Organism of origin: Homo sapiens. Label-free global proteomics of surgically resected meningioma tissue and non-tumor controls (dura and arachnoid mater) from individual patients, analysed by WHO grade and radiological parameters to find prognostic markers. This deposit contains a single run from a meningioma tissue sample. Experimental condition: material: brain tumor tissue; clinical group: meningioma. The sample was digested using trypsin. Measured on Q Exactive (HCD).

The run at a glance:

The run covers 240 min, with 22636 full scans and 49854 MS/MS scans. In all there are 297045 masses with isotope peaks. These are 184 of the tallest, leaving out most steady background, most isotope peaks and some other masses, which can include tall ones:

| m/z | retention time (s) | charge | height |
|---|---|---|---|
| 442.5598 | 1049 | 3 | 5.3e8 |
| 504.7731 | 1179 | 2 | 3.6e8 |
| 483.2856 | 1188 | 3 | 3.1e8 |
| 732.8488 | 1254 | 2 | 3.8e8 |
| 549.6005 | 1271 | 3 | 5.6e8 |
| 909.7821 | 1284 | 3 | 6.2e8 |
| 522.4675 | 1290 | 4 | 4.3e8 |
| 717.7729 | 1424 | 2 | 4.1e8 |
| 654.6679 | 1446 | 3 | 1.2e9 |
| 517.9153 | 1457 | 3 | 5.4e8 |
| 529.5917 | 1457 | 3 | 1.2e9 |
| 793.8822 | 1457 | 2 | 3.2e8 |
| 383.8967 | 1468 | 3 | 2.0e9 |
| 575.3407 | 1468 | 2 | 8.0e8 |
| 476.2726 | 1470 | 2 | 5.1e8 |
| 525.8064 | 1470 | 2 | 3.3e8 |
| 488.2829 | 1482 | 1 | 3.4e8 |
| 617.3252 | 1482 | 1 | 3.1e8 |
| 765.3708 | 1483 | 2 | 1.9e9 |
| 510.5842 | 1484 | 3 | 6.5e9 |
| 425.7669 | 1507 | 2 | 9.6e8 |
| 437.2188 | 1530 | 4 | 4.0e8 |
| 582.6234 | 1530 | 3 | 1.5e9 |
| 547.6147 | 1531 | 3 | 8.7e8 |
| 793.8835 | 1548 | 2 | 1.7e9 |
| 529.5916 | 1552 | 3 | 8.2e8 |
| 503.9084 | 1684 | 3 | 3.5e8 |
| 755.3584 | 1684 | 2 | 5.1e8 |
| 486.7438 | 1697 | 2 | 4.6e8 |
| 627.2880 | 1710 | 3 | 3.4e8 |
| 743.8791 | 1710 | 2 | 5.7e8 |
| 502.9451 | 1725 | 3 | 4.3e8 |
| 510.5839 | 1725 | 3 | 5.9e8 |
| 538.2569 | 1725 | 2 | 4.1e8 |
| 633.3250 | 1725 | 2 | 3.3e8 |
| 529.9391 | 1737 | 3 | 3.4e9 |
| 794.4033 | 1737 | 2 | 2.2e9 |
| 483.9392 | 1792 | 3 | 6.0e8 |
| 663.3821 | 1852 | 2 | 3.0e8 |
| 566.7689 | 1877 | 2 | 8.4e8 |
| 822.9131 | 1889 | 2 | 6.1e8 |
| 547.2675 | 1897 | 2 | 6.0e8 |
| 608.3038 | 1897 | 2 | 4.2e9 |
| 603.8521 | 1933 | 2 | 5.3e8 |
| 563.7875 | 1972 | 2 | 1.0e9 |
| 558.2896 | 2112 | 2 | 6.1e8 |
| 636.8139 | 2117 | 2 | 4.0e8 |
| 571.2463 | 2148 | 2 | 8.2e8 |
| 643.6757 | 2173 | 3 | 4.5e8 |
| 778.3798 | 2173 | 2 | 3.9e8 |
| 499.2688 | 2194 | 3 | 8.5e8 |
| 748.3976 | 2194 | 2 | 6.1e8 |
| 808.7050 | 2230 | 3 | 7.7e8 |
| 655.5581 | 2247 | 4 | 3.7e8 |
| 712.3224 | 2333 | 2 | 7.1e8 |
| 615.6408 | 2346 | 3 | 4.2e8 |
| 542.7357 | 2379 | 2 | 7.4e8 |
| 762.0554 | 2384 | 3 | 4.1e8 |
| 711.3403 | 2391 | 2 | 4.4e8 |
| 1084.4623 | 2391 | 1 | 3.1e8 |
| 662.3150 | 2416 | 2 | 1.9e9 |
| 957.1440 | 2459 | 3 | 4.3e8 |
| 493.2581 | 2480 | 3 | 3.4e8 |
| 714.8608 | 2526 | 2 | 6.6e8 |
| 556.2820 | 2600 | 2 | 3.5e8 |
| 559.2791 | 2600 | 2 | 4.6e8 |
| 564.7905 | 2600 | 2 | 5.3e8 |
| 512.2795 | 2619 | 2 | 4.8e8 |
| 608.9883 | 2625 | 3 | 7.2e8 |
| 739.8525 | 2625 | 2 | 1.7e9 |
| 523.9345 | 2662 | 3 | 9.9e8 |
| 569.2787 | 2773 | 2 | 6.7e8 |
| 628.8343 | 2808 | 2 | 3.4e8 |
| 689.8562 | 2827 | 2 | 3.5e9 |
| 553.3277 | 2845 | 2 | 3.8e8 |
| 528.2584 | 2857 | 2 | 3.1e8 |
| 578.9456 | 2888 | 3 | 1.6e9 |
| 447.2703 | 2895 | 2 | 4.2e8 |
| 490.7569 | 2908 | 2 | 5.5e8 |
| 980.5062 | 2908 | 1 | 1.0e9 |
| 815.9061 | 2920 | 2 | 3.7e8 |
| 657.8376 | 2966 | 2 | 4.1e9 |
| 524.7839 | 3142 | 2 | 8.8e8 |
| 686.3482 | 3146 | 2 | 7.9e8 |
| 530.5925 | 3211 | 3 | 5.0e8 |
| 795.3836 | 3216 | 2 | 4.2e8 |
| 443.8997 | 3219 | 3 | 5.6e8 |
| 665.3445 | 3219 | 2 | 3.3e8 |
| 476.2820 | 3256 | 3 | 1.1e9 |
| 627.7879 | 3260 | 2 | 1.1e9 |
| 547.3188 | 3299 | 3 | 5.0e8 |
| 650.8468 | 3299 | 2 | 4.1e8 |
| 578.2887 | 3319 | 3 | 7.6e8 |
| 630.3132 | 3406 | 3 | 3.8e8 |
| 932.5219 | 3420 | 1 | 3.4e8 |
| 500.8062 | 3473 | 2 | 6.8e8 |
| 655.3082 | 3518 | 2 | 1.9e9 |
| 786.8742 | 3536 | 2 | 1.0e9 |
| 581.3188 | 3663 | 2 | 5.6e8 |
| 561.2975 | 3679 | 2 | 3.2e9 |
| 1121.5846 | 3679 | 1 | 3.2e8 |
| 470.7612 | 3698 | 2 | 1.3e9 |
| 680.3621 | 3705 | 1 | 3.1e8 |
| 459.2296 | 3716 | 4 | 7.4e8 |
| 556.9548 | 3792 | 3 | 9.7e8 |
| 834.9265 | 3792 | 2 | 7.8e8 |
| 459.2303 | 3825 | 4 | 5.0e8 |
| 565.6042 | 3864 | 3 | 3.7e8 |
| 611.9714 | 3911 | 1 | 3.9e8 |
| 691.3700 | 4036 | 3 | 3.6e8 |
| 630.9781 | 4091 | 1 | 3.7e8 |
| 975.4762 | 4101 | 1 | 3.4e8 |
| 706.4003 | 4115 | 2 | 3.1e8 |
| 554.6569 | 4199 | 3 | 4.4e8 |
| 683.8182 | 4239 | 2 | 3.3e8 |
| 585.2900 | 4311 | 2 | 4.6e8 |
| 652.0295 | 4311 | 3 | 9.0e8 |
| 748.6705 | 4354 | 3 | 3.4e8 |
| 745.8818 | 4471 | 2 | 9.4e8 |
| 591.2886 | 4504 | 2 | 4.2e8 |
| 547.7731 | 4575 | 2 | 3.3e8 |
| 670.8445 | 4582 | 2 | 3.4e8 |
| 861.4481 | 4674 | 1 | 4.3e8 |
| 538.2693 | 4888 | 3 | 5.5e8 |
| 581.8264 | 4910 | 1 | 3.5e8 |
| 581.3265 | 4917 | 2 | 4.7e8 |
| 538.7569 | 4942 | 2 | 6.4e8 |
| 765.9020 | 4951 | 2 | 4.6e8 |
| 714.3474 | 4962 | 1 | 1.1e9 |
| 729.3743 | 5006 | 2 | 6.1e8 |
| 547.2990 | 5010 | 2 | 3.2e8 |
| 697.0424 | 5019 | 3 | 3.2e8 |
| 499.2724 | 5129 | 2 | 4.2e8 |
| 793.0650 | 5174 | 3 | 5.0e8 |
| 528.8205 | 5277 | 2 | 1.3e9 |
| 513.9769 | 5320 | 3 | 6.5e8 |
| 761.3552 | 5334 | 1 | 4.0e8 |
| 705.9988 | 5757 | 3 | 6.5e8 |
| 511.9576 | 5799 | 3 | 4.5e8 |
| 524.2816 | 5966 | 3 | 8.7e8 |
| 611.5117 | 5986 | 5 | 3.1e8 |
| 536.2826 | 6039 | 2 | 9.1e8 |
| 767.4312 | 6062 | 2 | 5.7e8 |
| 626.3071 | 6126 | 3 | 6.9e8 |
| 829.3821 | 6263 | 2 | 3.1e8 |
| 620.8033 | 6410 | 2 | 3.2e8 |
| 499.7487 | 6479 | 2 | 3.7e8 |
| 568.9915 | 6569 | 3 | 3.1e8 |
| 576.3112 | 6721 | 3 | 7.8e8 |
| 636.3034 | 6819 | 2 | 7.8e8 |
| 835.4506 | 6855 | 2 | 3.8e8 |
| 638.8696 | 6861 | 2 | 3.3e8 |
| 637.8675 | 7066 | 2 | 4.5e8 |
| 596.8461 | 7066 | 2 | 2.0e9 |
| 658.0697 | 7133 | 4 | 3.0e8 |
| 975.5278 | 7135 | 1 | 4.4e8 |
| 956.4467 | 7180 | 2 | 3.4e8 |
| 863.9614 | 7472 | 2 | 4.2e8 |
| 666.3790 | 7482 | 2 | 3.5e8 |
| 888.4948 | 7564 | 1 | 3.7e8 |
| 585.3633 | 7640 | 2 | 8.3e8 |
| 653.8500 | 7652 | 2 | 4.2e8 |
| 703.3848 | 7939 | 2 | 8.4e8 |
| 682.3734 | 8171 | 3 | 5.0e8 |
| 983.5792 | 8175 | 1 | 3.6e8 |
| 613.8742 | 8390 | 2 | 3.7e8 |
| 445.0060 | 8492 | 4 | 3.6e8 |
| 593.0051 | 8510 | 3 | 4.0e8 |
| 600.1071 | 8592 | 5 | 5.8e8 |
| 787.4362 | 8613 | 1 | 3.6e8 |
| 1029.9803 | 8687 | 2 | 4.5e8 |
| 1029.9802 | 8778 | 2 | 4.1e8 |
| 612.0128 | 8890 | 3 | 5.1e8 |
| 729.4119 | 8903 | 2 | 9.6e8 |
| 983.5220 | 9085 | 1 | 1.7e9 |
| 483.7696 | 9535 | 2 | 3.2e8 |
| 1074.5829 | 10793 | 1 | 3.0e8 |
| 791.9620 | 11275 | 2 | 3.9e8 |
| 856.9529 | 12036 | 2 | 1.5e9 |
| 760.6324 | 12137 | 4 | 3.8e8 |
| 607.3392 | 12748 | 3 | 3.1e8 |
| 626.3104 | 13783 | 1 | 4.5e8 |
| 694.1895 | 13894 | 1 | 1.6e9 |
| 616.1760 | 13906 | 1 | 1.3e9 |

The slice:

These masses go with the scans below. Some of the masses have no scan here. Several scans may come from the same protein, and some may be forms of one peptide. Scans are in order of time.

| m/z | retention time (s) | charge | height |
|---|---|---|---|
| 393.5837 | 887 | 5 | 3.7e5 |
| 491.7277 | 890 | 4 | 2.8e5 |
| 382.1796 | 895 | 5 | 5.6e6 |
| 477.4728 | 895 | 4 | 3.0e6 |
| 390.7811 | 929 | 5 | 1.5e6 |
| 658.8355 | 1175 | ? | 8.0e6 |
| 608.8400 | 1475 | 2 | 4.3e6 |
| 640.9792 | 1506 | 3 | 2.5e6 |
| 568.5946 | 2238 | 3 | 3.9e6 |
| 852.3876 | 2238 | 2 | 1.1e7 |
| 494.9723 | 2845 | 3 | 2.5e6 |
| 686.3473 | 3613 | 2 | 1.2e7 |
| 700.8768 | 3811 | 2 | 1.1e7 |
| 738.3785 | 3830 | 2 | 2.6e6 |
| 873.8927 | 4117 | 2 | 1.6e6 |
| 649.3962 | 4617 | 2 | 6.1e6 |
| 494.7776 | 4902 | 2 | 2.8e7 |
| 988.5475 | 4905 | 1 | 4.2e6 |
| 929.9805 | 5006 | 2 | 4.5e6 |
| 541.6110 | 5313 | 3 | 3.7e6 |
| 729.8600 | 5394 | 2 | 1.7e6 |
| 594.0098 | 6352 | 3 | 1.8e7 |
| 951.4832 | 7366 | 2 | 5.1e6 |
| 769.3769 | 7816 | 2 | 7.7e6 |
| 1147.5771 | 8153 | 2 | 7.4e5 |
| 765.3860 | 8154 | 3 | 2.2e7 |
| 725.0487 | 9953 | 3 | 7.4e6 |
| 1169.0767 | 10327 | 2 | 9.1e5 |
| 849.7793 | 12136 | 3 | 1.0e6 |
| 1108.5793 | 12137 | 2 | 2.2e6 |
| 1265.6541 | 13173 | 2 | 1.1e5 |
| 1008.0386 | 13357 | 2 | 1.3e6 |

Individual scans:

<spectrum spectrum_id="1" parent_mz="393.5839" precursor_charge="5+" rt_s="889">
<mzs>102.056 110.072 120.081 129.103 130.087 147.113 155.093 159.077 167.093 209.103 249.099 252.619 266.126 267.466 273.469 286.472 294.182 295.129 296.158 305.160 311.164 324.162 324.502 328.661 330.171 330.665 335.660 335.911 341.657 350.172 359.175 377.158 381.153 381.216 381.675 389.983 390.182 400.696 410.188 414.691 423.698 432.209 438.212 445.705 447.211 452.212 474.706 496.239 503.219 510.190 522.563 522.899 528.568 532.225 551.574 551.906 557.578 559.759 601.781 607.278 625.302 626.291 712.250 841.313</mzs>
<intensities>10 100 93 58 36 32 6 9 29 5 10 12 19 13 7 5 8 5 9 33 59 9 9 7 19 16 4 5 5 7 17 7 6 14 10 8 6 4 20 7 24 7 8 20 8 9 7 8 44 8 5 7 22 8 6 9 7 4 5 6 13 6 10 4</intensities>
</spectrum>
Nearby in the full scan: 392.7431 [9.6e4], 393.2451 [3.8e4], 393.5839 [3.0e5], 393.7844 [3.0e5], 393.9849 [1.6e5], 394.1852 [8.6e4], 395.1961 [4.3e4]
Fragment matches:
- y1 +K, 147.113
- y2 +F, 294.182
- y3 +S, 381.216
- y4 +D, 496.239
- y6(2+) +H[Carbamidomethyl]E, 410.188
- y7(2+) +A, 445.705
- y8(2+) +D, 503.219
- y9(2+) +I, 559.759
- b2 +HQ, 266.126
- b4 +EH, 532.225
- b5(2+) +K, 330.665
- b6(2+) +G, 359.175
- b7(2+) +E, 423.698
- b11(3+), 447.211
- b13(3+) +ED, 528.568
- b14(3+) +S, 557.578
- y1-H2O, 129.103
- y1-NH3, 130.087
- y5-H2O, 607.278
- b2-NH3, 249.099
- b3-H2O, 377.158
- b6-H2O(2+), 350.172
- b7-H2O(2+), 414.691
- prec-H2O(5+), 389.983
- prec-NH3(5+), 390.182
- internal DAH[Carbamidomethyl], 381.153
- immonium E, 102.056
- immonium H, 110.072
- immonium F, 120.081
Plausible peptides: {"HQEHKGEIDAH[Carbamidomethyl]EDSFK": 0.65, "other": 0.35}

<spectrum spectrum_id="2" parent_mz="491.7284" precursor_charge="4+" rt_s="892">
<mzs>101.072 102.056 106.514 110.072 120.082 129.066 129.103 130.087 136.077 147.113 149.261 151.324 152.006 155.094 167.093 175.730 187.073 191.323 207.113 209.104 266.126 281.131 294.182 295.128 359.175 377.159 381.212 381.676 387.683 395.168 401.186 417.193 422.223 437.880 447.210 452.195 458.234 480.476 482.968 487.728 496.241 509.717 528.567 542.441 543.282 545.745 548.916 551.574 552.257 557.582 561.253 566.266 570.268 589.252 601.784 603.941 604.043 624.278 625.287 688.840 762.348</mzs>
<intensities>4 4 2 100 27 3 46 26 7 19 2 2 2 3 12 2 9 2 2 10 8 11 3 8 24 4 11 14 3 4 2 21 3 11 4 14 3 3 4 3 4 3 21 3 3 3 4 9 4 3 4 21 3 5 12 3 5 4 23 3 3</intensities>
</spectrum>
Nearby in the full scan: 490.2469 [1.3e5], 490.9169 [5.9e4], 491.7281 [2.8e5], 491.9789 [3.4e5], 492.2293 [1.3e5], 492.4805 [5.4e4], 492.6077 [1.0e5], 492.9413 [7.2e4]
Fragment matches:
- y1 +K, 147.113
- y2 +F, 294.182
- y3 +S, 381.212
- y4 +D, 496.241
- y5 +E, 625.287
- y6 +H, 762.348
- y6(2+), 381.676
- y7(2+) +A, 417.193
- y11(2+), 624.278
- b2 +HQ, 266.126
- b3 +E, 395.168
- b4 +H[Carbamidomethyl], 589.252
- b4(2+), 295.128
- b5(2+) +K, 359.175
- b6(2+) +G, 387.683
- b9(2+) +EID, 566.266
- b10(2+) +A, 601.784
- b11(3+) +H, 447.210
- b13(3+) +ED, 528.567
- b14(3+) +S, 557.582
- y1-H2O, 129.103
- y1-NH3, 130.087
- b3-H2O, 377.159
- a4, 561.253
- internal GE, 187.073
- internal AH, 209.104
- immonium Q, 101.072
- immonium E, 102.056
- immonium H, 110.072
- immonium F, 120.082
Plausible peptides: {"HQEH[Carbamidomethyl]KGEIDAHEDSFK": 0.70, "other": 0.30}

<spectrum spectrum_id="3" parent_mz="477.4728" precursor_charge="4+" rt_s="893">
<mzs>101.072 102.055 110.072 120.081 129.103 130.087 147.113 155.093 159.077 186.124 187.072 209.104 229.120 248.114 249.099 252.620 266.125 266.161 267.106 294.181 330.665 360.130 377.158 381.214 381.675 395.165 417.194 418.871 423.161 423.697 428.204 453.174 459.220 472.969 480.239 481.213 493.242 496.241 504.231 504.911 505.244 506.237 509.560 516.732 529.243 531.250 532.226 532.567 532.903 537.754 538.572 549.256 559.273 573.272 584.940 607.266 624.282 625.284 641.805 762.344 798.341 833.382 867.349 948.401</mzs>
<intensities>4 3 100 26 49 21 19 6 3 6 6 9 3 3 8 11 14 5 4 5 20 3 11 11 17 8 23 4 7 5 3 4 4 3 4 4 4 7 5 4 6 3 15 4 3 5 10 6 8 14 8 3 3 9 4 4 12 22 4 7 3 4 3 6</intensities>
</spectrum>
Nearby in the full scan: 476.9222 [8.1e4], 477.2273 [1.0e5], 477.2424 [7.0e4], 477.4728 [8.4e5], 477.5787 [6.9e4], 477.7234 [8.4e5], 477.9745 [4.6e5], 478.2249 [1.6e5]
Fragment matches:
- y1 +K, 147.113
- y2 +F, 294.181
- y3 +S, 381.214
- y4 +D, 496.241
- y5 +E, 625.284
- y6 +H, 762.344
- y6(2+), 381.675
- y7 +A, 833.382
- y7(2+), 417.194
- y8 +D, 948.401
- y9(2+) +I, 531.250
- y11(2+) +GE, 624.282
- y12(3+) +K, 459.220
- y13(3+) +H, 504.911
- b2 +HQ, 266.125
- b3 +E, 395.165
- b4 +H, 532.226
- b5(2+) +K, 330.665
- b7(2+) +GE, 423.697
- b8(2+) +I, 480.239
- b9(2+) +D, 537.754
- b10(2+) +A, 573.272
- b11(2+) +H, 641.805
- b11(3+), 428.204
- b13(3+) +ED, 509.560
- b14(3+) +S, 538.572
- y1-H2O, 129.103
- y1-NH3, 130.087
- b2-H2O, 248.114
- b2-NH3, 249.099
- b3-H2O, 377.158
- b9-NH3(2+), 529.243
- b14-H2O(2+), 798.341
- a4, 504.231
- prec-H2O(4+), 472.969
- internal GE-CO, 159.077
- internal KG, 186.124
- internal GE, 187.072
- internal AH, 209.104
- internal ID, 229.120
- internal HK, 266.161
- internal DAHE, 453.174
- immonium Q, 101.072
- immonium E, 102.055
- immonium H, 110.072
- immonium F, 120.081
- y13(3+) M+1, 505.244
Plausible peptides: {"HQEHKGEIDAHEDSFK": 0.99}

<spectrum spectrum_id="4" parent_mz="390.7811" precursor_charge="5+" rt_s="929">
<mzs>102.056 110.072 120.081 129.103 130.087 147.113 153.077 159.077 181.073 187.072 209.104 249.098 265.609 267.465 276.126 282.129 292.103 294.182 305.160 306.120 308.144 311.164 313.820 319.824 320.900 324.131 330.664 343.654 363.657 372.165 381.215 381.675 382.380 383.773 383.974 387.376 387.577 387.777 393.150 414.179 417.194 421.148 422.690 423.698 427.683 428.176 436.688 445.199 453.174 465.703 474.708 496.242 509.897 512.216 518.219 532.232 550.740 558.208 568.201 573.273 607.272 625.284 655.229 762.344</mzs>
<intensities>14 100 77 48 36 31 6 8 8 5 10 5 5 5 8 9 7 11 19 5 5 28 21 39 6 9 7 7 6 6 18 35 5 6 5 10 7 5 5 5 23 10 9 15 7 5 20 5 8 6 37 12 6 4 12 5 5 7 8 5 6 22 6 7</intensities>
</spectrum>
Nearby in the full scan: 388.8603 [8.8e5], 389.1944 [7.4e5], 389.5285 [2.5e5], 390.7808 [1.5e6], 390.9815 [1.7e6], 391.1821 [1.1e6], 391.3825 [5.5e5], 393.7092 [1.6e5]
Compared with scan 3, the neutral mass is about 43.01 Da heavier. Shared peaks include that scan's y1, y2, y3, y4, y5, y6, y6(2+) and y7(2+). Moved by the same mass, divided by the ion's charge: that scan's b7(2+) to 445.199.
Fragment matches:
- y1 +K, 147.113
- y2 +F, 294.182
- y3 +S, 381.215
- y4 +D, 496.242
- y5 +E, 625.284
- y6 +H, 762.344
- y6(2+), 381.675
- y7(2+) +A, 417.194
- y8(2+) +D, 474.708
- b1 +[Carbamyl]-H, 181.073
- b7(2+), 445.199
- y1-H2O, 129.103
- y1-NH3, 130.087
- y5-H2O, 607.272
- y8-H2O(2+), 465.703
- b2-NH3, 292.103
- b3-NH3, 421.148
- b4-NH3, 558.208
- b5-NH3(2+), 343.654
- b6-NH3(2+), 372.165
- b7-NH3(2+), 436.688
- b9-NH3(2+), 550.740
- a1, 153.077
- prec-NH3(5+), 387.376
- internal GE-CO, 159.077
- internal GE, 187.072
- internal AH, 209.104
- internal DAH, 324.131
- internal DAHE, 453.174
- immonium E, 102.056
- immonium H, 110.072
- immonium F, 120.081
- prec-NH3(5+) M+1, 387.577
- prec-NH3(5+) M+2, 387.777
Plausible peptides: {"[Carbamyl]-HQEHKGEIDAHEDSFK": 0.85, "other": 0.15}

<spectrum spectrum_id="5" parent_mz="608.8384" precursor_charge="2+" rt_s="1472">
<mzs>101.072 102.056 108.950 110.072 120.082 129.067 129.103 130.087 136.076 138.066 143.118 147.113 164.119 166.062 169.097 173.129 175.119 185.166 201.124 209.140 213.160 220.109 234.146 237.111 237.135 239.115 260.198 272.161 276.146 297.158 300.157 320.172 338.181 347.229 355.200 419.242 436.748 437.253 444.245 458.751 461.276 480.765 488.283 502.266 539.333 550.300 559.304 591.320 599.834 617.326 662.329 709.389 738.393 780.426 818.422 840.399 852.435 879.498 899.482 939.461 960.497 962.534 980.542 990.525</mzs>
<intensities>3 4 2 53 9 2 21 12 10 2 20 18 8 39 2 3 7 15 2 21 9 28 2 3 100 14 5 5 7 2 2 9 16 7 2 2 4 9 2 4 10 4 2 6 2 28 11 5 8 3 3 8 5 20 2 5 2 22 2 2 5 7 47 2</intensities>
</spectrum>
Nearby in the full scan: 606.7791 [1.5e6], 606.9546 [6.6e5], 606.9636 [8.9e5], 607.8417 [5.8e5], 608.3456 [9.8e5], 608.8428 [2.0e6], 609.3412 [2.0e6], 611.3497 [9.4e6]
Fragment matches:
- y1 +K, 147.113
- y2 +I, 260.198
- y3 +S, 347.229
- y4 +N, 461.276
- y6 +TF, 709.389
- y6(2+), 355.200
- y7 +A, 780.426
- y8 +V, 879.498
- y9 +T, 980.542
- y10(2+) +H, 559.304
- b2 +VH, 237.135
- b3 +T, 338.181
- b4 +V, 437.253
- y1-H2O, 129.103
- y1-NH3, 130.087
- y4-NH3, 444.245
- y9-H2O, 962.534
- y10-H2O(2+), 550.300
- b3-H2O, 320.172
- b4-H2O, 419.242
- b6-H2O, 591.320
- b7-H2O, 738.393
- b8-H2O, 852.435
- b9-H2O, 939.461
- a2, 209.140
- prec-H2O(2+), 599.834
- internal TV-CO, 173.129
- internal TV, 201.124
- internal HT, 239.115
- internal TVA, 272.161
- immonium H, 110.072
- immonium F, 120.082
Plausible peptides: {"VHTVATFNSIK": 0.99}

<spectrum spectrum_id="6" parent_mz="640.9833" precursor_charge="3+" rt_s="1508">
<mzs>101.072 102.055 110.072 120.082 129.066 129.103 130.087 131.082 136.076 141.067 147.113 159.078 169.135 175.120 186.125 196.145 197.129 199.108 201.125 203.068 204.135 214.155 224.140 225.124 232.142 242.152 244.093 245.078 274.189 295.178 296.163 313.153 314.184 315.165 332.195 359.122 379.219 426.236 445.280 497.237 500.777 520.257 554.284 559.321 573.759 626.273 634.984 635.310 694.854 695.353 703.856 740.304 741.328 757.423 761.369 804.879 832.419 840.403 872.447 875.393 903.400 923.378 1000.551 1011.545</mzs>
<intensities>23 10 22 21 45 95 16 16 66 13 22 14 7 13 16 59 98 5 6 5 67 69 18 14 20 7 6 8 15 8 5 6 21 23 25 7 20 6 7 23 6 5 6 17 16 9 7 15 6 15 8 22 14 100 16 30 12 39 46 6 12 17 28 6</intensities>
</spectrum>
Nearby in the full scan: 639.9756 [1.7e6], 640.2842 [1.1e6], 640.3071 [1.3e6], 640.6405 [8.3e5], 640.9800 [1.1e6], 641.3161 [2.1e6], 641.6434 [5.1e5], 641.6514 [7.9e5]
Fragment matches:
- y1 +K, 147.113
- y2 +G, 204.135
- y3 +Q, 332.195
- y4 +L, 445.280
- y5 +N, 559.321
- y7 +PT, 757.423
- y7(2+), 379.219
- y8 +D, 872.447
- y9 +K, 1000.551
- y9(2+), 500.777
- y12(2+) +ENY, 703.856
- y13(2+) +D, 761.369
- y14(2+) +S, 804.879
- y15(2+) +A, 840.403
- b2 +QI, 242.152
- y1-H2O, 129.103
- y1-NH3, 130.087
- y2-H2O, 186.125
- y3-H2O, 314.184
- y3-NH3, 315.165
- y12-H2O(2+), 694.854
- y12-NH3(2+), 695.353
- b2-H2O, 224.140
- b2-NH3, 225.124
- b3-H2O, 295.178
- b3-NH3, 296.163
- b5-H2O, 497.237
- b6-H2O, 626.273
- b8-H2O, 903.400
- b10-H2O(2+), 573.759
- a1, 101.072
- a2, 214.155
- prec-H2O(3+), 634.984
- prec-NH3(3+), 635.310
- internal AS-CO, 131.082
- internal AS-H2O, 141.067
- internal AS, 159.078
- internal PT, 199.108
- internal SD, 203.068
- internal EN, 244.093
- internal DE, 245.078
- internal PTN, 313.153
- internal DEN, 359.122
- internal PTNL, 426.236
- immonium E, 102.055
- immonium Y, 136.076
Plausible peptides: {"QIASDENYKDPTNLQGK": 0.99}

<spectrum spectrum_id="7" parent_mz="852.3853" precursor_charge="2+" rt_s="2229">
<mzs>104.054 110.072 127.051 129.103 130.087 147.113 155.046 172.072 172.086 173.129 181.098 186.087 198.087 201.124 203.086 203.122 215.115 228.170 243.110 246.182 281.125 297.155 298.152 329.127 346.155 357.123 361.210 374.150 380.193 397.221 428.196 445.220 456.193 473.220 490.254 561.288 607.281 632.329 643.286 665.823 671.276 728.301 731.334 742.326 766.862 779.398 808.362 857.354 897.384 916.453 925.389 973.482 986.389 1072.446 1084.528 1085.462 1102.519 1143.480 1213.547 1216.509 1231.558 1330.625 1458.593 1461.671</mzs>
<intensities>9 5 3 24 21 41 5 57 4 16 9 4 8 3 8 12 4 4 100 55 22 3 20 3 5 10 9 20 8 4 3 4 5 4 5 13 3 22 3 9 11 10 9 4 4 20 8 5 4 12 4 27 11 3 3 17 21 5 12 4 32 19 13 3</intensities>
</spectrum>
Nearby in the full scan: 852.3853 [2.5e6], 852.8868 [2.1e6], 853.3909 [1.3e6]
Fragment matches:
- y1 +K, 147.113
- y2 +V, 246.182
- y3 +D, 361.210
- y4 +E, 490.254
- y5 +A, 561.288
- y6 +A, 632.329
- y7 +F, 779.398
- y8 +H, 916.453
- y9 +G, 973.482
- y10 +E, 1102.519
- y11 +E, 1231.558
- y12 +V, 1330.625
- y12(2+), 665.823
- y13 +M, 1461.671
- y13(2+), 731.334
- y14(2+) +A, 766.862
- b2 +GN, 172.072
- b3 +A, 243.110
- b4 +M, 374.150
- b5 +V, 473.220
- b9, 925.389
- b10 +F, 1072.446
- b11 +A, 1143.480
- b14 +AED, 1458.593
- y1-H2O, 129.103
- y1-NH3, 130.087
- y2-H2O, 228.170
- y11-H2O, 1213.547
- y11-H2O(2+), 607.281
- b2-NH3, 155.046
- b4-NH3, 357.123
- b5-NH3, 456.193
- a3, 215.115
- a4, 346.155
- a9, 897.384
- internal NA, 186.087
- internal AM, 203.086
- immonium M, 104.054
- immonium H, 110.072
Plausible peptides: {"GNAMVEEGHFAAEDVK": 0.99}

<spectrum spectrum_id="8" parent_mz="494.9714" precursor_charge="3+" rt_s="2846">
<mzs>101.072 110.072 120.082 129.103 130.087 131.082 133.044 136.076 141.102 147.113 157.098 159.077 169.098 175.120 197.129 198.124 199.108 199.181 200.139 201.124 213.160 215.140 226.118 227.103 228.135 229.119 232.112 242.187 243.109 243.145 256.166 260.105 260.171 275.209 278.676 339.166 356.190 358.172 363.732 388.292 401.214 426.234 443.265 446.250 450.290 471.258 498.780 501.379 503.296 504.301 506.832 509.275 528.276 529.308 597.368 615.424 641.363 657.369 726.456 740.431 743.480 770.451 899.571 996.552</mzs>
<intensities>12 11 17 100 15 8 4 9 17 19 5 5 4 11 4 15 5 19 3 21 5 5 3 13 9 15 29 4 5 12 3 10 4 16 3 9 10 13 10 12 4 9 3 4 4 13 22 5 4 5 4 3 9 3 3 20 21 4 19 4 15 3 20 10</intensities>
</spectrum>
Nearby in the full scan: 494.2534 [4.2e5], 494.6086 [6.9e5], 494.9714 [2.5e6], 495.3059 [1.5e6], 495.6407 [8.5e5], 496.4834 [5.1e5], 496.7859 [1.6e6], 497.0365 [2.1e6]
Fragment matches:
- y1 +K, 147.113
- y2 +K, 275.209
- y3 +L, 388.292
- y4 +L, 501.379
- y5 +N, 615.424
- y6 +Q, 743.480
- y8 +GV, 899.571
- y8(2+), 450.290
- y9(2+) +I, 506.832
- b2 +[Carbamidomethyl]-GK, 243.145
- b3 +D, 358.172
- b4 +L, 471.258
- b6 +IG, 641.363
- b7 +V, 740.431
- y1-H2O, 129.103
- y1-NH3, 130.087
- y6-NH3, 726.456
- y6-NH3(2+), 363.732
- b2-NH3, 226.118
- b8-NH3(2+), 426.234
- a4, 443.265
- immonium Q, 101.072
Plausible peptides: {"[Carbamidomethyl]-GKDLIGVQNLLKK": 0.75, "other": 0.25}

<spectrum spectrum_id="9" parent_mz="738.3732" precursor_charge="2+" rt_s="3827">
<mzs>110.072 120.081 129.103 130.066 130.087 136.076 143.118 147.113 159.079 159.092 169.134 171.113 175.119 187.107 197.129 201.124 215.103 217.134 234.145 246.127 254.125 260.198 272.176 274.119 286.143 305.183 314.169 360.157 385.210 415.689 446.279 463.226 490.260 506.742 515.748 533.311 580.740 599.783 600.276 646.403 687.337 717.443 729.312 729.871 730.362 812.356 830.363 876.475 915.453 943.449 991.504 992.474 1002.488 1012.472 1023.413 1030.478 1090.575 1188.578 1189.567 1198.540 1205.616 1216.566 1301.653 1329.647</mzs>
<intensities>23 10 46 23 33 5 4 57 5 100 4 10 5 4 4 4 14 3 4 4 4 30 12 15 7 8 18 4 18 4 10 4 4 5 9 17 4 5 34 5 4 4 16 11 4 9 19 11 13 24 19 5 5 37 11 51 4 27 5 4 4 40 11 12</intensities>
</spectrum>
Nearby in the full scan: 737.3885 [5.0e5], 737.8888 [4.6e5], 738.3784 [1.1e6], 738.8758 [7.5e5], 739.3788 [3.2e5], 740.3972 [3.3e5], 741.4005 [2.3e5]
Fragment matches:
- y1 +K, 147.113
- y2 +I, 260.198
- y3 +W, 446.279
- y4 +S, 533.311
- y5 +I, 646.403
- y7 +ET, 876.475
- y8 +D, 991.504
- y9 +V, 1090.575
- y10 +D, 1205.616
- b5, 600.276
- b6 +E, 729.312
- b7 +T, 830.363
- b7(2+), 415.689
- b8 +I, 943.449
- b9 +S, 1030.478
- b9(2+), 515.748
- b10 +W, 1216.566
- b11 +I, 1329.647
- y1-H2O, 129.103
- y1-NH3, 130.087
- y10-NH3, 1188.578
- b2-NH3, 254.125
- b7-H2O, 812.356
- b8-H2O(2+), 463.226
- b9-H2O, 1012.472
- b9-H2O(2+), 506.742
- b10-H2O, 1198.540
- b10-H2O(2+), 599.783
- a8, 915.453
- a9, 1002.488
- a11, 1301.653
- prec-NH3(2+), 729.871
- internal DV-CO, 187.107
- internal IS, 201.124
- internal DV, 215.103
- internal SW-CO, 246.127
- internal SW, 274.119
- immonium W, 159.092
Plausible peptides: {"NRDVDETISWIK": 0.90}

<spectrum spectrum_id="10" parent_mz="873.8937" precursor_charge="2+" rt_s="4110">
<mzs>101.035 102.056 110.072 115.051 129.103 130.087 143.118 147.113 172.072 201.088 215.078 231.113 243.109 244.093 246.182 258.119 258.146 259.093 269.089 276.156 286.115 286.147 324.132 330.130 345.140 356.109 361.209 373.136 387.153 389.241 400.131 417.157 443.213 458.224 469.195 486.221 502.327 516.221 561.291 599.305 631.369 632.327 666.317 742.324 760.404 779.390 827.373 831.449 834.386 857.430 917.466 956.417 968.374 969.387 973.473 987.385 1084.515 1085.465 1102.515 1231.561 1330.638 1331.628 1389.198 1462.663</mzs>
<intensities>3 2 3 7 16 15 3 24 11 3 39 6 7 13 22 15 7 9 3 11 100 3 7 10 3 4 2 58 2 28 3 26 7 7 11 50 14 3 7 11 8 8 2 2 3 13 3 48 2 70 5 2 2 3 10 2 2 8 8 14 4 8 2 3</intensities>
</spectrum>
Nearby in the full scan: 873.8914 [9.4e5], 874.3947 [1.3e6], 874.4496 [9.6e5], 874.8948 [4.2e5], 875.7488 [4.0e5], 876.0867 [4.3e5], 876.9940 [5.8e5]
Against scan 7, the neutral mass is about 43.02 Da heavier. Shared peaks include scan 7's y3, y5, y6, y7, y9, y10, y11 and y12. Moved by the same mass: that scan's b4 to 417.157.
Fragment matches:
- y1 +K, 147.113
- y2 +V, 246.182
- y3 +D, 361.209
- y5 +AE, 561.291
- y6 +A, 632.327
- y7 +F, 779.390
- y9 +GH, 973.473
- y10 +E, 1102.515
- y11 +E, 1231.561
- y12 +V, 1330.638
- b1 +[Carbamyl]-G, 101.035
- b2 +N, 215.078
- b3 +A, 286.115
- b4 +M, 417.157
- b5 +V, 516.221
- y1-H2O, 129.103
- y1-NH3, 130.087
- y10-H2O, 1084.515
- b3-NH3, 269.089
- b4-NH3, 400.131
- a3, 258.119
- internal AE, 201.088
- internal EE, 259.093
- internal EGH, 324.132
- internal AAED, 387.153
- immonium E, 102.056
- immonium H, 110.072
Plausible peptides: {"[Carbamyl]-GNAMVEEGHFAAEDVK": 0.85, "other": 0.15}

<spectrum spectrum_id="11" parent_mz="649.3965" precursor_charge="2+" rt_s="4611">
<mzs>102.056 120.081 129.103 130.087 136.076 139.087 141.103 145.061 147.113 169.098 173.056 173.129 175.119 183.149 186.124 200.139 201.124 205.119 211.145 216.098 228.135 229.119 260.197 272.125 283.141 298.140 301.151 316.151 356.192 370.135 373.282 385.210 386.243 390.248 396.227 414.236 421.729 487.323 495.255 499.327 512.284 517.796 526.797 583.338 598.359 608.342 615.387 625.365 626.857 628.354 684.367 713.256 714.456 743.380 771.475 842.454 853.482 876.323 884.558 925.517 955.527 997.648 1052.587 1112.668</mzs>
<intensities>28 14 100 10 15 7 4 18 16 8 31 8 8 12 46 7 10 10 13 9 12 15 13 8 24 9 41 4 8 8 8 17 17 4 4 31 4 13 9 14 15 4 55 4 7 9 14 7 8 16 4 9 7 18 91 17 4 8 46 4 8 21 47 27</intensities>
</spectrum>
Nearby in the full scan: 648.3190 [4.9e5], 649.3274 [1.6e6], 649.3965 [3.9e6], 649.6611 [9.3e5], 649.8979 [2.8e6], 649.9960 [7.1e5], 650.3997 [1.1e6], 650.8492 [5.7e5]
Fragment matches:
- y1 +K, 147.113
- y2 +L, 260.197
- y3 +L, 373.282
- y4 +N, 487.323
- y5 +Q, 615.387
- y6 +V, 714.456
- y7 +G, 771.475
- y7(2+), 386.243
- y8 +I, 884.558
- y9 +L, 997.648
- y9(2+), 499.327
- y10 +D, 1112.668
- b2 +GK, 186.124
- b3 +D, 301.151
- b4 +L, 414.236
- b9, 925.517
- y1-H2O, 129.103
- y1-NH3, 130.087
- y5-NH3, 598.359
- b2-NH3, 169.098
- b3-H2O, 283.141
- b4-H2O, 396.227
- internal VQ-CO, 200.139
- internal DL-CO, 201.124
- internal VQ, 228.135
- internal DL, 229.119
- internal QNL, 356.192
Plausible peptides: {"GKDLIGVQNLLK": 0.99}

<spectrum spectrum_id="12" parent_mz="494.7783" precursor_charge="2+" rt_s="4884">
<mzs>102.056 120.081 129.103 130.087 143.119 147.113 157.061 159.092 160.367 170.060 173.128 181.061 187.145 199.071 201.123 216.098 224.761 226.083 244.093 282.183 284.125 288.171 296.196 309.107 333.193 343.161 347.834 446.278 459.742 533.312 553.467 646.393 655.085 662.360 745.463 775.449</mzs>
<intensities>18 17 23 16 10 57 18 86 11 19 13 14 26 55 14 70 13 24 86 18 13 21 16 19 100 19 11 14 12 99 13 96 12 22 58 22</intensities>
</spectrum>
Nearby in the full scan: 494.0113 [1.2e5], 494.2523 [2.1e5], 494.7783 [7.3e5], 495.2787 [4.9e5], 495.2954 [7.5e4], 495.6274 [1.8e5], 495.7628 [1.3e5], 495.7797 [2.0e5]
Fragment matches:
- y1 +K, 147.113
- y2 +W, 333.193
- y3 +L, 446.278
- y4 +S, 533.312
- y5 +I, 646.393
- y6 +V, 745.463
- b2 +NE, 244.093
- b3 +V, 343.161
- y1-H2O, 129.103
- y1-NH3, 130.087
- b2-H2O, 226.083
- a2, 216.098
- internal IS-CO, 173.128
- internal IS, 201.123
- immonium E, 102.056
- immonium W, 159.092
Plausible peptides: {"NEVISLWK": 0.99}

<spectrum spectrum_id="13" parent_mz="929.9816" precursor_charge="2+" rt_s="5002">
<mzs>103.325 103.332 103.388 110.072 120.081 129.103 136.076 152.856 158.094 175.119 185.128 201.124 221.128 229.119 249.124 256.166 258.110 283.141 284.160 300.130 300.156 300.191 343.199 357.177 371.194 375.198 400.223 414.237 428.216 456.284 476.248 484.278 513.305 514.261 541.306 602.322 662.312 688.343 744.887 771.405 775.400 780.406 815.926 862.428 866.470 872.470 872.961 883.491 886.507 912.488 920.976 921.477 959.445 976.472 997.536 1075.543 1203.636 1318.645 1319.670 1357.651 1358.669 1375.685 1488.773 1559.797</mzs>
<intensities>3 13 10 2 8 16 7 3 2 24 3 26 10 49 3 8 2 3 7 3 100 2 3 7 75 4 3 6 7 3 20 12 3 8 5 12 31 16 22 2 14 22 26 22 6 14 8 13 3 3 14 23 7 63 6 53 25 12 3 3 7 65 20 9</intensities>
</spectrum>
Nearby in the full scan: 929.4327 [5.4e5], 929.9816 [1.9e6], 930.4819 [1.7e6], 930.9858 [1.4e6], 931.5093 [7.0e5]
Fragment matches:
- y1 +R, 175.119
- y3 +AE, 375.198
- y4 +T, 476.248
- y6 +GE, 662.312
- y7 +L, 775.400
- y8 +S, 862.428
- y9 +N, 976.472
- y10 +V, 1075.543
- y11 +K, 1203.636
- y11(2+), 602.322
- y13 +GD, 1375.685
- y13(2+), 688.343
- y14 +L, 1488.773
- y14(2+), 744.887
- y15 +A, 1559.797
- y15(2+), 780.406
- y16(2+) +A, 815.926
- y17(2+) +L, 872.470
- b2 +DL, 229.119
- b3 +A, 300.156
- b4 +A, 371.194
- b5 +L, 484.278
- b9, 883.491
- b10 +N, 997.536
- y1-NH3, 158.094
- y9-NH3, 959.445
- y13-NH3, 1358.669
- y15-H2O(2+), 771.405
- b9-NH3, 866.470
- a2, 201.124
- a4, 343.199
- a5, 456.284
- prec-H2O(2+), 920.976
- prec-NH3(2+), 921.477
- internal LA, 185.128
- internal LAA, 256.166
- internal ALGD, 357.177
- internal GDKV, 400.223
- internal LGDK, 414.237
Plausible peptides: {"DLAALGDKVNSLGETAER": 0.99}

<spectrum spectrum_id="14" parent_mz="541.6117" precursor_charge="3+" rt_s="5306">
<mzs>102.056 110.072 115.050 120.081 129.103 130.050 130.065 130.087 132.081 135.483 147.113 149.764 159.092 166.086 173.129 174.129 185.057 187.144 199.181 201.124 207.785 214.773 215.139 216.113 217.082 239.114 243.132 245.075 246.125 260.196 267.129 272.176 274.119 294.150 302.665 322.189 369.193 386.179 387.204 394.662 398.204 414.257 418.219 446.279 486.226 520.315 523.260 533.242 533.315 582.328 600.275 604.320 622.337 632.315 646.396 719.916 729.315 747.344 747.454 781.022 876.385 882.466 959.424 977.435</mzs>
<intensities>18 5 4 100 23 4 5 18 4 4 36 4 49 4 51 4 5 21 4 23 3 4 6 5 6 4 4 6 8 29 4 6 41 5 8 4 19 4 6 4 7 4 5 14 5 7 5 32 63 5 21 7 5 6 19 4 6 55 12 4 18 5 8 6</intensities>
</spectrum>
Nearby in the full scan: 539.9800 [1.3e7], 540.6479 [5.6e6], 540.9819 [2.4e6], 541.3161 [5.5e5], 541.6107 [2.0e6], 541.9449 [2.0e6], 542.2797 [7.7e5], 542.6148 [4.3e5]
Relative to scan 9, the neutral mass is about 147.08 Da heavier. Recurring here: scan 9's y1, y2, y3, y4 and y5. Shifted by that mass: that scan's b5 to 747.344 (b6 here), b6 to 876.385 (b7 here), b7 to 977.435 (b8 here).
Fragment matches:
- y1 +K, 147.113
- y2 +I, 260.196
- y3 +W, 446.279
- y4 +S, 533.315
- y5 +I, 646.396
- y6 +T, 747.454
- b3 +FNR, 418.219
- b4 +D, 533.242
- b4(2+), 267.129
- b5 +V, 632.315
- b6 +D, 747.344
- b7 +E, 876.385
- b8 +T, 977.435
- y1-H2O, 129.103
- y1-NH3, 130.087
- b8-H2O, 959.424
- a5, 604.320
- internal IS-CO, 173.129
- internal TI-CO, 187.144
- internal IS, 201.124
- internal TI, 215.139
- internal DE-CO, 217.082
- internal DE, 245.075
- internal SW-CO, 246.125
- internal SW, 274.119
- internal ISW-H2O, 369.193
- internal NRD, 386.179
- internal ISW, 387.204
- immonium E, 102.056
- immonium F, 120.081
- immonium W, 159.092
Plausible peptides: {"FNRDVDETISWIK": 0.99}

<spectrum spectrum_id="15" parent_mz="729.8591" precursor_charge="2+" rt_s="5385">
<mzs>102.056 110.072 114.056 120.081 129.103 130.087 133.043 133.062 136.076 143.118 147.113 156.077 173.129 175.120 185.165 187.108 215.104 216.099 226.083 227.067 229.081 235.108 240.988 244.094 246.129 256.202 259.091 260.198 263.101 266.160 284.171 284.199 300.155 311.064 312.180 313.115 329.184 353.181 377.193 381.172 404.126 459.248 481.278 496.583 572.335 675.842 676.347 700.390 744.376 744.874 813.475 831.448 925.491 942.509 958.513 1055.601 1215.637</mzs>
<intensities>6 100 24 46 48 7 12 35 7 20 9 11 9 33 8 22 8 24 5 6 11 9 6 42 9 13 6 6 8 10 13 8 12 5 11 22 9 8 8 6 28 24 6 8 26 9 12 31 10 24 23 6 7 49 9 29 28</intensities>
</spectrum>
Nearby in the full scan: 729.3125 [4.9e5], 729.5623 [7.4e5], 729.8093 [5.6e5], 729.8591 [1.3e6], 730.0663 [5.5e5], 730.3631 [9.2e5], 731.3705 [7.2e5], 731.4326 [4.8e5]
Fragment matches:
- y1 +R, 175.120
- y2 +H, 312.180
- y3 +F, 459.248
- y4 +L, 572.335
- y5 +Q, 700.390
- y6 +L, 813.475
- y7 +E, 942.509
- y8 +L, 1055.601
- y9 +C[Carbamidomethyl], 1215.637
- b2 +DQ, 244.094
- b3 +C[Carbamidomethyl], 404.126
- y7-NH3, 925.491
- b2-H2O, 226.083
- b2-NH3, 227.067
- a2, 216.099
- immonium E, 102.056
- immonium H, 110.072
- immonium F, 120.081
- immonium C(cam), 133.043
Plausible peptides: {"DQC[Carbamidomethyl]LELQLFHR": 0.99}

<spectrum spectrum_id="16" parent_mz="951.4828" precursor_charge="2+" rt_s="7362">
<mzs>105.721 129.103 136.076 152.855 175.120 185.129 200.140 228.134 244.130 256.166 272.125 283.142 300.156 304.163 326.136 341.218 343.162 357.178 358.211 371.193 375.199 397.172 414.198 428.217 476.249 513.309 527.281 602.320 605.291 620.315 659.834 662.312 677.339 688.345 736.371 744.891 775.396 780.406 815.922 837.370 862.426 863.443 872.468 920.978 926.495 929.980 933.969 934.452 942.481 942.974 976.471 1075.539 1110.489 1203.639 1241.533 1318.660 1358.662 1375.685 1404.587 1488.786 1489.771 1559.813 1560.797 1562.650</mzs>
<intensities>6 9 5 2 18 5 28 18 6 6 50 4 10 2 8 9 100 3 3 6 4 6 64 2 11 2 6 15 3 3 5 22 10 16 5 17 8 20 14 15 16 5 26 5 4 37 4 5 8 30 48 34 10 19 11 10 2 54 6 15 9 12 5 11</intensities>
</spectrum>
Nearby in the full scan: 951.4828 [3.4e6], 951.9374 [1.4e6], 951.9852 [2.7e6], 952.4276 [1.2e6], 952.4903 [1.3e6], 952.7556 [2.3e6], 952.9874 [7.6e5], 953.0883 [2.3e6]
Compared with scan 13, the neutral mass is about 43.00 Da heavier. Recurring here: scan 13's y11(2+), y13, y13(2+), y14(2+), y15, y15(2+), y16(2+) and y17(2+). Moved by the same mass: scan 13's b2 to 272.125, b3 to 343.162, b4 to 414.198, b5 to 527.281, b9 to 926.495.
Fragment matches:
- y1 +R, 175.120
- y2 +E, 304.163
- y3 +A, 375.199
- y4 +T, 476.249
- y5 +E, 605.291
- y6 +G, 662.312
- y7 +L, 775.396
- y8 +S, 862.426
- y9 +N, 976.471
- y10 +V, 1075.539
- y11 +K, 1203.639
- y11(2+), 602.320
- y12 +D, 1318.660
- y12(2+), 659.834
- y13 +G, 1375.685
- y13(2+), 688.345
- y14(2+) +L, 744.891
- y15 +A, 1559.813
- y15(2+), 780.406
- y16(2+) +A, 815.922
- y17(2+) +L, 872.468
- b2 +[Carbamyl]-DL, 272.125
- b3 +A, 343.162
- b4 +A, 414.198
- b5 +L, 527.281
- b9, 926.495
- y13-NH3, 1358.662
- y14-NH3(2+), 736.371
- a2, 244.130
- prec-H2O(2+), 942.481
- prec-NH3(2+), 942.974
- internal LA, 185.129
- internal LAA, 256.166
- internal LGE, 300.156
- internal ALGD, 357.178
Plausible peptides: {"[Carbamyl]-DLAALGDKVNSLGETAER": 0.85, "other": 0.15}

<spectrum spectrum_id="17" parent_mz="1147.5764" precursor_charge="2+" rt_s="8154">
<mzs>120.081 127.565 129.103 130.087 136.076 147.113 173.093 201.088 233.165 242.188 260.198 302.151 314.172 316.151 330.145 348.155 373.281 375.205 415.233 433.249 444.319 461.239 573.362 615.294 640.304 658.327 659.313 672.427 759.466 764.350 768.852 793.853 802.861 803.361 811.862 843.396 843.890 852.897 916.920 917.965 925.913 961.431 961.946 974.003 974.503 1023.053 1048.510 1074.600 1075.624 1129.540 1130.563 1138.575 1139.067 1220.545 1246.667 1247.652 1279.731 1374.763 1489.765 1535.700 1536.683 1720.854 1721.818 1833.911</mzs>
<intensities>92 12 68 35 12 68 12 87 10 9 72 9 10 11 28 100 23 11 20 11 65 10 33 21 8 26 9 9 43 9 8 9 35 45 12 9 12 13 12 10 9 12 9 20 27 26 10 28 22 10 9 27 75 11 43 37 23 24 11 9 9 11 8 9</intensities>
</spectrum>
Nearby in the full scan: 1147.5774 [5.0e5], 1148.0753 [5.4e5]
Fragment matches:
- y1 +K, 147.113
- y2 +I, 260.198
- y3 +L, 373.281
- y4 +A, 444.319
- y5 +E, 573.362
- y6 +V, 672.427
- y7 +S, 759.466
- y10 +SLD, 1074.600
- y12 +GD, 1246.667
- y13 +K, 1374.763
- y14 +D, 1489.765
- y17 +NTE, 1833.911
- y18(2+) +L, 974.003
- b2 +EA, 201.088
- b3 +F, 348.155
- b4 +L, 461.239
- b9, 1048.510
- b11 +GD, 1220.545
- b14 +SLD, 1535.700
- b15(2+) +S, 811.862
- b16 +V, 1721.818
- b17(2+) +E, 925.913
- b18(2+) +A, 961.431
- y1-H2O, 129.103
- y1-NH3, 130.087
- y2-H2O, 242.188
- b3-H2O, 330.145
- b6-H2O, 658.327
- b6-NH3, 659.313
- b15-H2O(2+), 802.861
- b15-NH3(2+), 803.361
- b16-NH3(2+), 852.897
- b17-H2O(2+), 916.920
- a2, 173.093
- a4, 433.249
- prec-H2O(2+), 1138.575
- prec-NH3(2+), 1139.067
- internal EAL, 314.172
- internal DSL, 316.151
- internal FLN, 375.205
- immonium F, 120.081
- y18(2+) M+1, 974.503
Plausible peptides: {"EAFLNTEDKGDSLDSVEALIK": 0.99}

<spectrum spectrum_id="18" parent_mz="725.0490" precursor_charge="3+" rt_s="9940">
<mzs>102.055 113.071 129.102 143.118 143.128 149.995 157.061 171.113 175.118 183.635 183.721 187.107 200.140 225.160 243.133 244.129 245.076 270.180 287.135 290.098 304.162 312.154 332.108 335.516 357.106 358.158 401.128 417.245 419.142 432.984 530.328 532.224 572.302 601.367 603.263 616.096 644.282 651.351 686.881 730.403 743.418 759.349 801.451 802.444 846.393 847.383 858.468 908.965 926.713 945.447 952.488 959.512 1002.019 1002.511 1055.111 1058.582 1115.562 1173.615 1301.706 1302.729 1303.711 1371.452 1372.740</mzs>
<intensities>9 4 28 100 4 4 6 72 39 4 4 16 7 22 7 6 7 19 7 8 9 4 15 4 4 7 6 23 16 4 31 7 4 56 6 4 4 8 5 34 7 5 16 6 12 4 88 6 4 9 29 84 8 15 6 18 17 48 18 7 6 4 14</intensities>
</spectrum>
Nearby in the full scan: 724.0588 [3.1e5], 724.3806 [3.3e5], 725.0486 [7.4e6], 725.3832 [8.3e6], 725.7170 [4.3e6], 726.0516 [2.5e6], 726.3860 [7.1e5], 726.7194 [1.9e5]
Fragment matches:
- y1 +R, 175.118
- y2 +E, 304.162
- y3 +L, 417.245
- y4 +L, 530.328
- y5 +A, 601.367
- y6 +E, 730.403
- y7 +A, 801.451
- y8 +G, 858.468
- y9 +T, 959.512
- y10 +V, 1058.582
- y11 +D, 1173.615
- y12 +K, 1301.706
- y12(2+), 651.351
- y13 +A, 1372.740
- y13(2+), 686.881
- y14(2+) +L, 743.418
- y17(2+) +SDE, 908.965
- y18(2+) +S, 952.488
- y19(2+) +V, 1002.019
- b2 +GL, 171.113
- b3 +V, 270.180
- b11, 1115.562
- y2-NH3, 287.135
- a2, 143.118
- internal VS, 187.107
- internal AK, 200.140
- internal EL, 243.133
- internal KD, 244.129
- internal DE, 245.076
- internal SSD, 290.098
- internal SDE, 332.108
- internal DEL, 358.158
- internal SSDE, 419.142
- immonium E, 102.055
Plausible peptides: {"GLVSSDELAKDVTGAEALLER": 0.99}

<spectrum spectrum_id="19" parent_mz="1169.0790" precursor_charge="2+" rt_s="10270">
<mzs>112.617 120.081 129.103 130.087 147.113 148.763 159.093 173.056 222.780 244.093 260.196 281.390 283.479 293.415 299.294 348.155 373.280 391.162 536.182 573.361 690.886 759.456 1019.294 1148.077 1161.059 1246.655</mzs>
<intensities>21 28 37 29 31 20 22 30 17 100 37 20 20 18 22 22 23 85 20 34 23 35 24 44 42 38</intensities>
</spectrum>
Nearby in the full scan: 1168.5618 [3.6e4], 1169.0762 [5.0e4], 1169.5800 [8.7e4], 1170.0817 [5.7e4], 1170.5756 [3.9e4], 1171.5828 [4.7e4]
Fragment matches:
- y1 +K, 147.113
- y2 +I, 260.196
- y3 +L, 373.280
- y5 +EA, 573.361
- y7 +SV, 759.456
- y12, 1246.655
- b1 +[Carbamyl]-E, 173.056
- b2 +A, 244.093
- b3 +F, 391.162
- y1-H2O, 129.103
- y1-NH3, 130.087
- immonium F, 120.081
Plausible peptides: {"[Carbamyl]-EAFLNTEDKGDSLDSVEALIK": 0.40, "other": 0.60}

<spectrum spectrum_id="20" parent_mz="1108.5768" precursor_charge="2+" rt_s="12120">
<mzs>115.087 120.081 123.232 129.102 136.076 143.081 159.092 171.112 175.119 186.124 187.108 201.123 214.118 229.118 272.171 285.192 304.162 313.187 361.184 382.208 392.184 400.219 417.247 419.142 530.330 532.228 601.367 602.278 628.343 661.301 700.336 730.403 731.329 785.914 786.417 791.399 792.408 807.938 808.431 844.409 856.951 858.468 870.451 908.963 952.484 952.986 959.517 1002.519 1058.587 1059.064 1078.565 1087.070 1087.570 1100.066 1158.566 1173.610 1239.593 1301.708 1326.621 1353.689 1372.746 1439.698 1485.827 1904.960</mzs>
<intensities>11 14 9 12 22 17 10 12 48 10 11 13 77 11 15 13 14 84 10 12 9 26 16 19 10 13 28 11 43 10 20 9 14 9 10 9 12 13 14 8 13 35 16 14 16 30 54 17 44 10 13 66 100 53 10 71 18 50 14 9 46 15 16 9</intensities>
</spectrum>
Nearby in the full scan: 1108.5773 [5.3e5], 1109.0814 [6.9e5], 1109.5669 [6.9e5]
Relative to scan 18, the neutral mass is about 43.01 Da heavier. The peaks in common include that scan's y8, y9, y10, y11, y12, y13, y17(2+) and y18(2+). Shifted by that mass: scan 18's b3 to 313.187, b11 to 1158.566.
Fragment matches:
- y1 +R, 175.119
- y2 +E, 304.162
- y3 +L, 417.247
- y4 +L, 530.330
- y5 +A, 601.367
- y6 +E, 730.403
- y8 +GA, 858.468
- y9 +T, 959.517
- y10 +V, 1058.587
- y11 +D, 1173.610
- y12 +K, 1301.708
- y13 +A, 1372.746
- y14 +L, 1485.827
- y15(2+) +E, 807.938
- y17(2+) +SD, 908.963
- y18(2+) +S, 952.484
- b2 +[Carbamyl]-GL, 214.118
- b3 +V, 313.187
- b4 +S, 400.219
- b6 +SD, 602.278
- b8 +EL, 844.409
- b11 +AKD, 1158.566
- b4-H2O, 382.208
- a2, 186.124
- a3, 285.192
- prec-NH3(2+), 1100.066
- internal VS, 187.108
- internal VT, 201.123
- internal SSDE, 419.142
- y18(2+) M+1, 952.986
Plausible peptides: {"[Carbamyl]-GLVSSDELAKDVTGAEALLER": 0.90}

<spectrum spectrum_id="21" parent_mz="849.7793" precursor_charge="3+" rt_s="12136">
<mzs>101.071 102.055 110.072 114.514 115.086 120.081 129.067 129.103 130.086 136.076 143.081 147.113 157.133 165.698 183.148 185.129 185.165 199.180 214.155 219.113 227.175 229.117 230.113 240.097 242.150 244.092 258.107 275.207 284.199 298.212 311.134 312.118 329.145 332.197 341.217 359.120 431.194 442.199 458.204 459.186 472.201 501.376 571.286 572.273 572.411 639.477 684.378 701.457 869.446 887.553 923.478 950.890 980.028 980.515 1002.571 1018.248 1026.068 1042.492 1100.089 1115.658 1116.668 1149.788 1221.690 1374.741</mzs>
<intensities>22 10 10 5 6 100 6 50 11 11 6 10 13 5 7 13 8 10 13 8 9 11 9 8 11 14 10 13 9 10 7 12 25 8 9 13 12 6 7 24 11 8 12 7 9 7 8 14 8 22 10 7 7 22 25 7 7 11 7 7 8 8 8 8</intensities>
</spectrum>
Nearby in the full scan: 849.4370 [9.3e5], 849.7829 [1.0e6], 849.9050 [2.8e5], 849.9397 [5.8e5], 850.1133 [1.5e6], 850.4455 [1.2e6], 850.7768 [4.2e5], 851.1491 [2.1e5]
Fragment matches:
- y1 +K, 147.113
- y2 +K, 275.207
- y4 +LL, 501.376
- y5 +A, 572.411
- y6 +E, 701.457
- y8 +SV, 887.553
- y9 +D, 1002.571
- y10 +L, 1115.658
- y13 +GDS, 1374.741
- y17(2+), 923.478
- y18(2+) +L, 980.028
- b2 +QE, 258.107
- b3 +A, 329.145
- y1-H2O, 129.103
- y1-NH3, 130.086
- b2-H2O, 240.097
- b3-H2O, 311.134
- b3-NH3, 312.118
- b4-H2O, 458.204
- b4-NH3, 459.186
- b5-H2O, 571.286
- b5-NH3, 572.273
- b6-H2O, 684.378
- b9-H2O, 1042.492
- a1, 101.071
- a2, 230.113
- internal AL-CO, 157.133
- internal AL, 185.129
- internal LL-CO, 199.180
- internal AF, 219.113
- internal LL, 227.175
- internal DL, 229.117
- internal NE, 244.092
- internal ALL, 298.212
- internal AFL, 332.197
- internal LLN, 341.217
- internal NED, 359.120
- internal LNED, 472.201
- immonium E, 102.055
- immonium F, 120.081
- y10 M+1, 1116.668
Plausible peptides: {"QEAFLLNEDLGDSLDSVEALLKK": 0.99}

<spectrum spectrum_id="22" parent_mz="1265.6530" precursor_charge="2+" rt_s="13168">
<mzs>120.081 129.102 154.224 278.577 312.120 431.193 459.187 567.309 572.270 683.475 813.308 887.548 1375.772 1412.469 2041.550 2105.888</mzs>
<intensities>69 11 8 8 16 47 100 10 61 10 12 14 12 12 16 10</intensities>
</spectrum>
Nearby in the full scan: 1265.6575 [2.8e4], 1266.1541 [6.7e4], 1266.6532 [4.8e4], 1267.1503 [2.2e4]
Fragment matches:
- y8, 887.548
- b3 +[Gln->pyro-Glu]-QEA, 312.120
- b4 +F, 459.187
- b5 +L, 572.270
- y1-H2O, 129.102
- a4, 431.193
- immonium F, 120.081
Plausible peptides: {"[Gln->pyro-Glu]-QEAFLLNEDLGDSLDSVEALLKK": 0.60, "other": 0.40}

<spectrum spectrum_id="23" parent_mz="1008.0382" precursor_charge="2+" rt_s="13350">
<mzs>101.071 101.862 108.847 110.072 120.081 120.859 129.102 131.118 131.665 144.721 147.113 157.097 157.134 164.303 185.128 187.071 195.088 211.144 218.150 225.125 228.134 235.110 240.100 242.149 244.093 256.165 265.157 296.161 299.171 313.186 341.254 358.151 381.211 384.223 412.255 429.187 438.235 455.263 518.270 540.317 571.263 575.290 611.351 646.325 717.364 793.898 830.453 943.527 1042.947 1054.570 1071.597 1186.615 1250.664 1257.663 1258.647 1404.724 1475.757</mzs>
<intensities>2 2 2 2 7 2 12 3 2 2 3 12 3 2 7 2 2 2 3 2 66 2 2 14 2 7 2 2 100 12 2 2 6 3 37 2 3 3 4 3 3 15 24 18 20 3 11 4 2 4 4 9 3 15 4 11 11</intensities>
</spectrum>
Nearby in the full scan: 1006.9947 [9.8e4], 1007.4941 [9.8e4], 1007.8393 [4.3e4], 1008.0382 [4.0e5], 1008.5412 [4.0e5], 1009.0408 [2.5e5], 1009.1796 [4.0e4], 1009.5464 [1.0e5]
Fragment matches:
- y1 +K, 147.113
- y2 +A, 218.150
- y3 +Y, 381.211
- y4 +H, 518.270
- y5 +G, 575.290
- y6 +A, 646.325
- y7 +A, 717.364
- y8 +I, 830.453
- y9 +L, 943.527
- y10 +Q, 1071.597
- y11 +D, 1186.615
- y12 +A, 1257.663
- y13 +F, 1404.724
- y14 +A, 1475.757
- b1 +[Carbamyl]-I, 157.097
- b2 +A, 228.134
- b3 +A, 299.171
- b4 +L, 412.255
- b5 +Q, 540.317
- b6 +A, 611.351
- y10-NH3, 1054.570
- y15-NH3(2+), 793.898
- a1, 129.102
- internal AL-CO, 157.134
- internal AL, 185.128
- internal AD, 187.071
- internal GH, 195.088
- internal LQ, 242.149
- internal DQ, 244.093
- internal AAL, 256.165
- internal ALQ, 313.186
- internal GHY, 358.151
- internal AALQ, 384.223
- internal AGHY, 429.187
- immonium Q, 101.071
- immonium H, 110.072
- immonium F, 120.081
Plausible peptides: {"[Carbamyl]-IAALQAFADQLIAAGHYAK": 0.90}

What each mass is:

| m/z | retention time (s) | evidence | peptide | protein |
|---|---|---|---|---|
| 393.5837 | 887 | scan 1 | HQEHKGEIDAH[Carbamidomethyl]EDSFK (uncertain) | SPTAN1, if the peptide is right |
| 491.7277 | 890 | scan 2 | HQEH[Carbamidomethyl]KGEIDAHEDSFK (uncertain) | SPTAN1, if the peptide is right |
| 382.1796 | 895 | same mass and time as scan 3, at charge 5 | HQEHKGEIDAHEDSFK | SPTAN1 |
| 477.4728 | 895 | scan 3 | HQEHKGEIDAHEDSFK | SPTAN1 |
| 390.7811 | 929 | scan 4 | [Carbamyl]-HQEHKGEIDAHEDSFK | SPTAN1 |
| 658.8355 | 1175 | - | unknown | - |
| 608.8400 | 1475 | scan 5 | VHTVATFNSIK | SPTAN1 |
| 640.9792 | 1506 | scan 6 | QIASDENYKDPTNLQGK | SPTAN1 |
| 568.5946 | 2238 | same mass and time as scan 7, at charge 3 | GNAMVEEGHFAAEDVK | SPTAN1 |
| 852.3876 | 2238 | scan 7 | GNAMVEEGHFAAEDVK | SPTAN1 |
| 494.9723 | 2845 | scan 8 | [Carbamidomethyl]-GKDLIGVQNLLKK (uncertain) | SPTAN1, if the peptide is right |
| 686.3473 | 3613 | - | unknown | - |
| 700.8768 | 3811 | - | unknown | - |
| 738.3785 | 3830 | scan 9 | NRDVDETISWIK | SPTAN1 |
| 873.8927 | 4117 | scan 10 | [Carbamyl]-GNAMVEEGHFAAEDVK | SPTAN1 |
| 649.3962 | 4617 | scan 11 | GKDLIGVQNLLK | SPTAN1 |
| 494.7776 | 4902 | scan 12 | NEVISLWK | SPTAN1 |
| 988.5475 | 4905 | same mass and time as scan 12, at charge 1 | NEVISLWK | SPTAN1 |
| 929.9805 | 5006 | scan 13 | DLAALGDKVNSLGETAER | SPTAN1 |
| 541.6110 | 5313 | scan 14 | FNRDVDETISWIK | SPTAN1 |
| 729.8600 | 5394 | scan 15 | DQC[Carbamidomethyl]LELQLFHR | SPTAN1 |
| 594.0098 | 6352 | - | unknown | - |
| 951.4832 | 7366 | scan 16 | [Carbamyl]-DLAALGDKVNSLGETAER | SPTAN1 |
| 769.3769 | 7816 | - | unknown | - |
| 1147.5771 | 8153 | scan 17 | EAFLNTEDKGDSLDSVEALIK | SPTAN1 |
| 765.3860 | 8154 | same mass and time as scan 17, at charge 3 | EAFLNTEDKGDSLDSVEALIK | SPTAN1 |
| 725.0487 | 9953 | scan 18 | GLVSSDELAKDVTGAEALLER | SPTAN1 |
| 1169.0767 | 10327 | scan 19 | [Carbamyl]-EAFLNTEDKGDSLDSVEALIK (only a guess) | SPTAN1, if the peptide is right |
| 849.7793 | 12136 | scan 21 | QEAFLLNEDLGDSLDSVEALLKK | SPTAN1 |
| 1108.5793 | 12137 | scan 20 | [Carbamyl]-GLVSSDELAKDVTGAEALLER | SPTAN1 |
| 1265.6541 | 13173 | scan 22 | [Gln->pyro-Glu]-QEAFLLNEDLGDSLDSVEALLKK (uncertain) | SPTAN1, if the peptide is right |
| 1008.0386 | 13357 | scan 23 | [Carbamyl]-IAALQAFADQLIAAGHYAK | SPTAN1 |

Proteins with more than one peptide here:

- Scans 3, 4, 5, 6, 7, 9, 10, 11, 12, 13, 14, 15, 16, 17, 18, 20, 21 and 23: 14 peptides of Spectrin alpha chain, non-erythrocytic 1 (SPTAN1, Q13813). These scans cover residues 65-81, 260-272, 403-418, 486-508, 654-661, 813-824, 847-862, 1199-1209, 1281-1298, 1360-1380, 1442-1452, 1465-1485 and 1501-1519 of its 2472 residues. Scans 1, 2, 8, 19 and 22 may belong here too.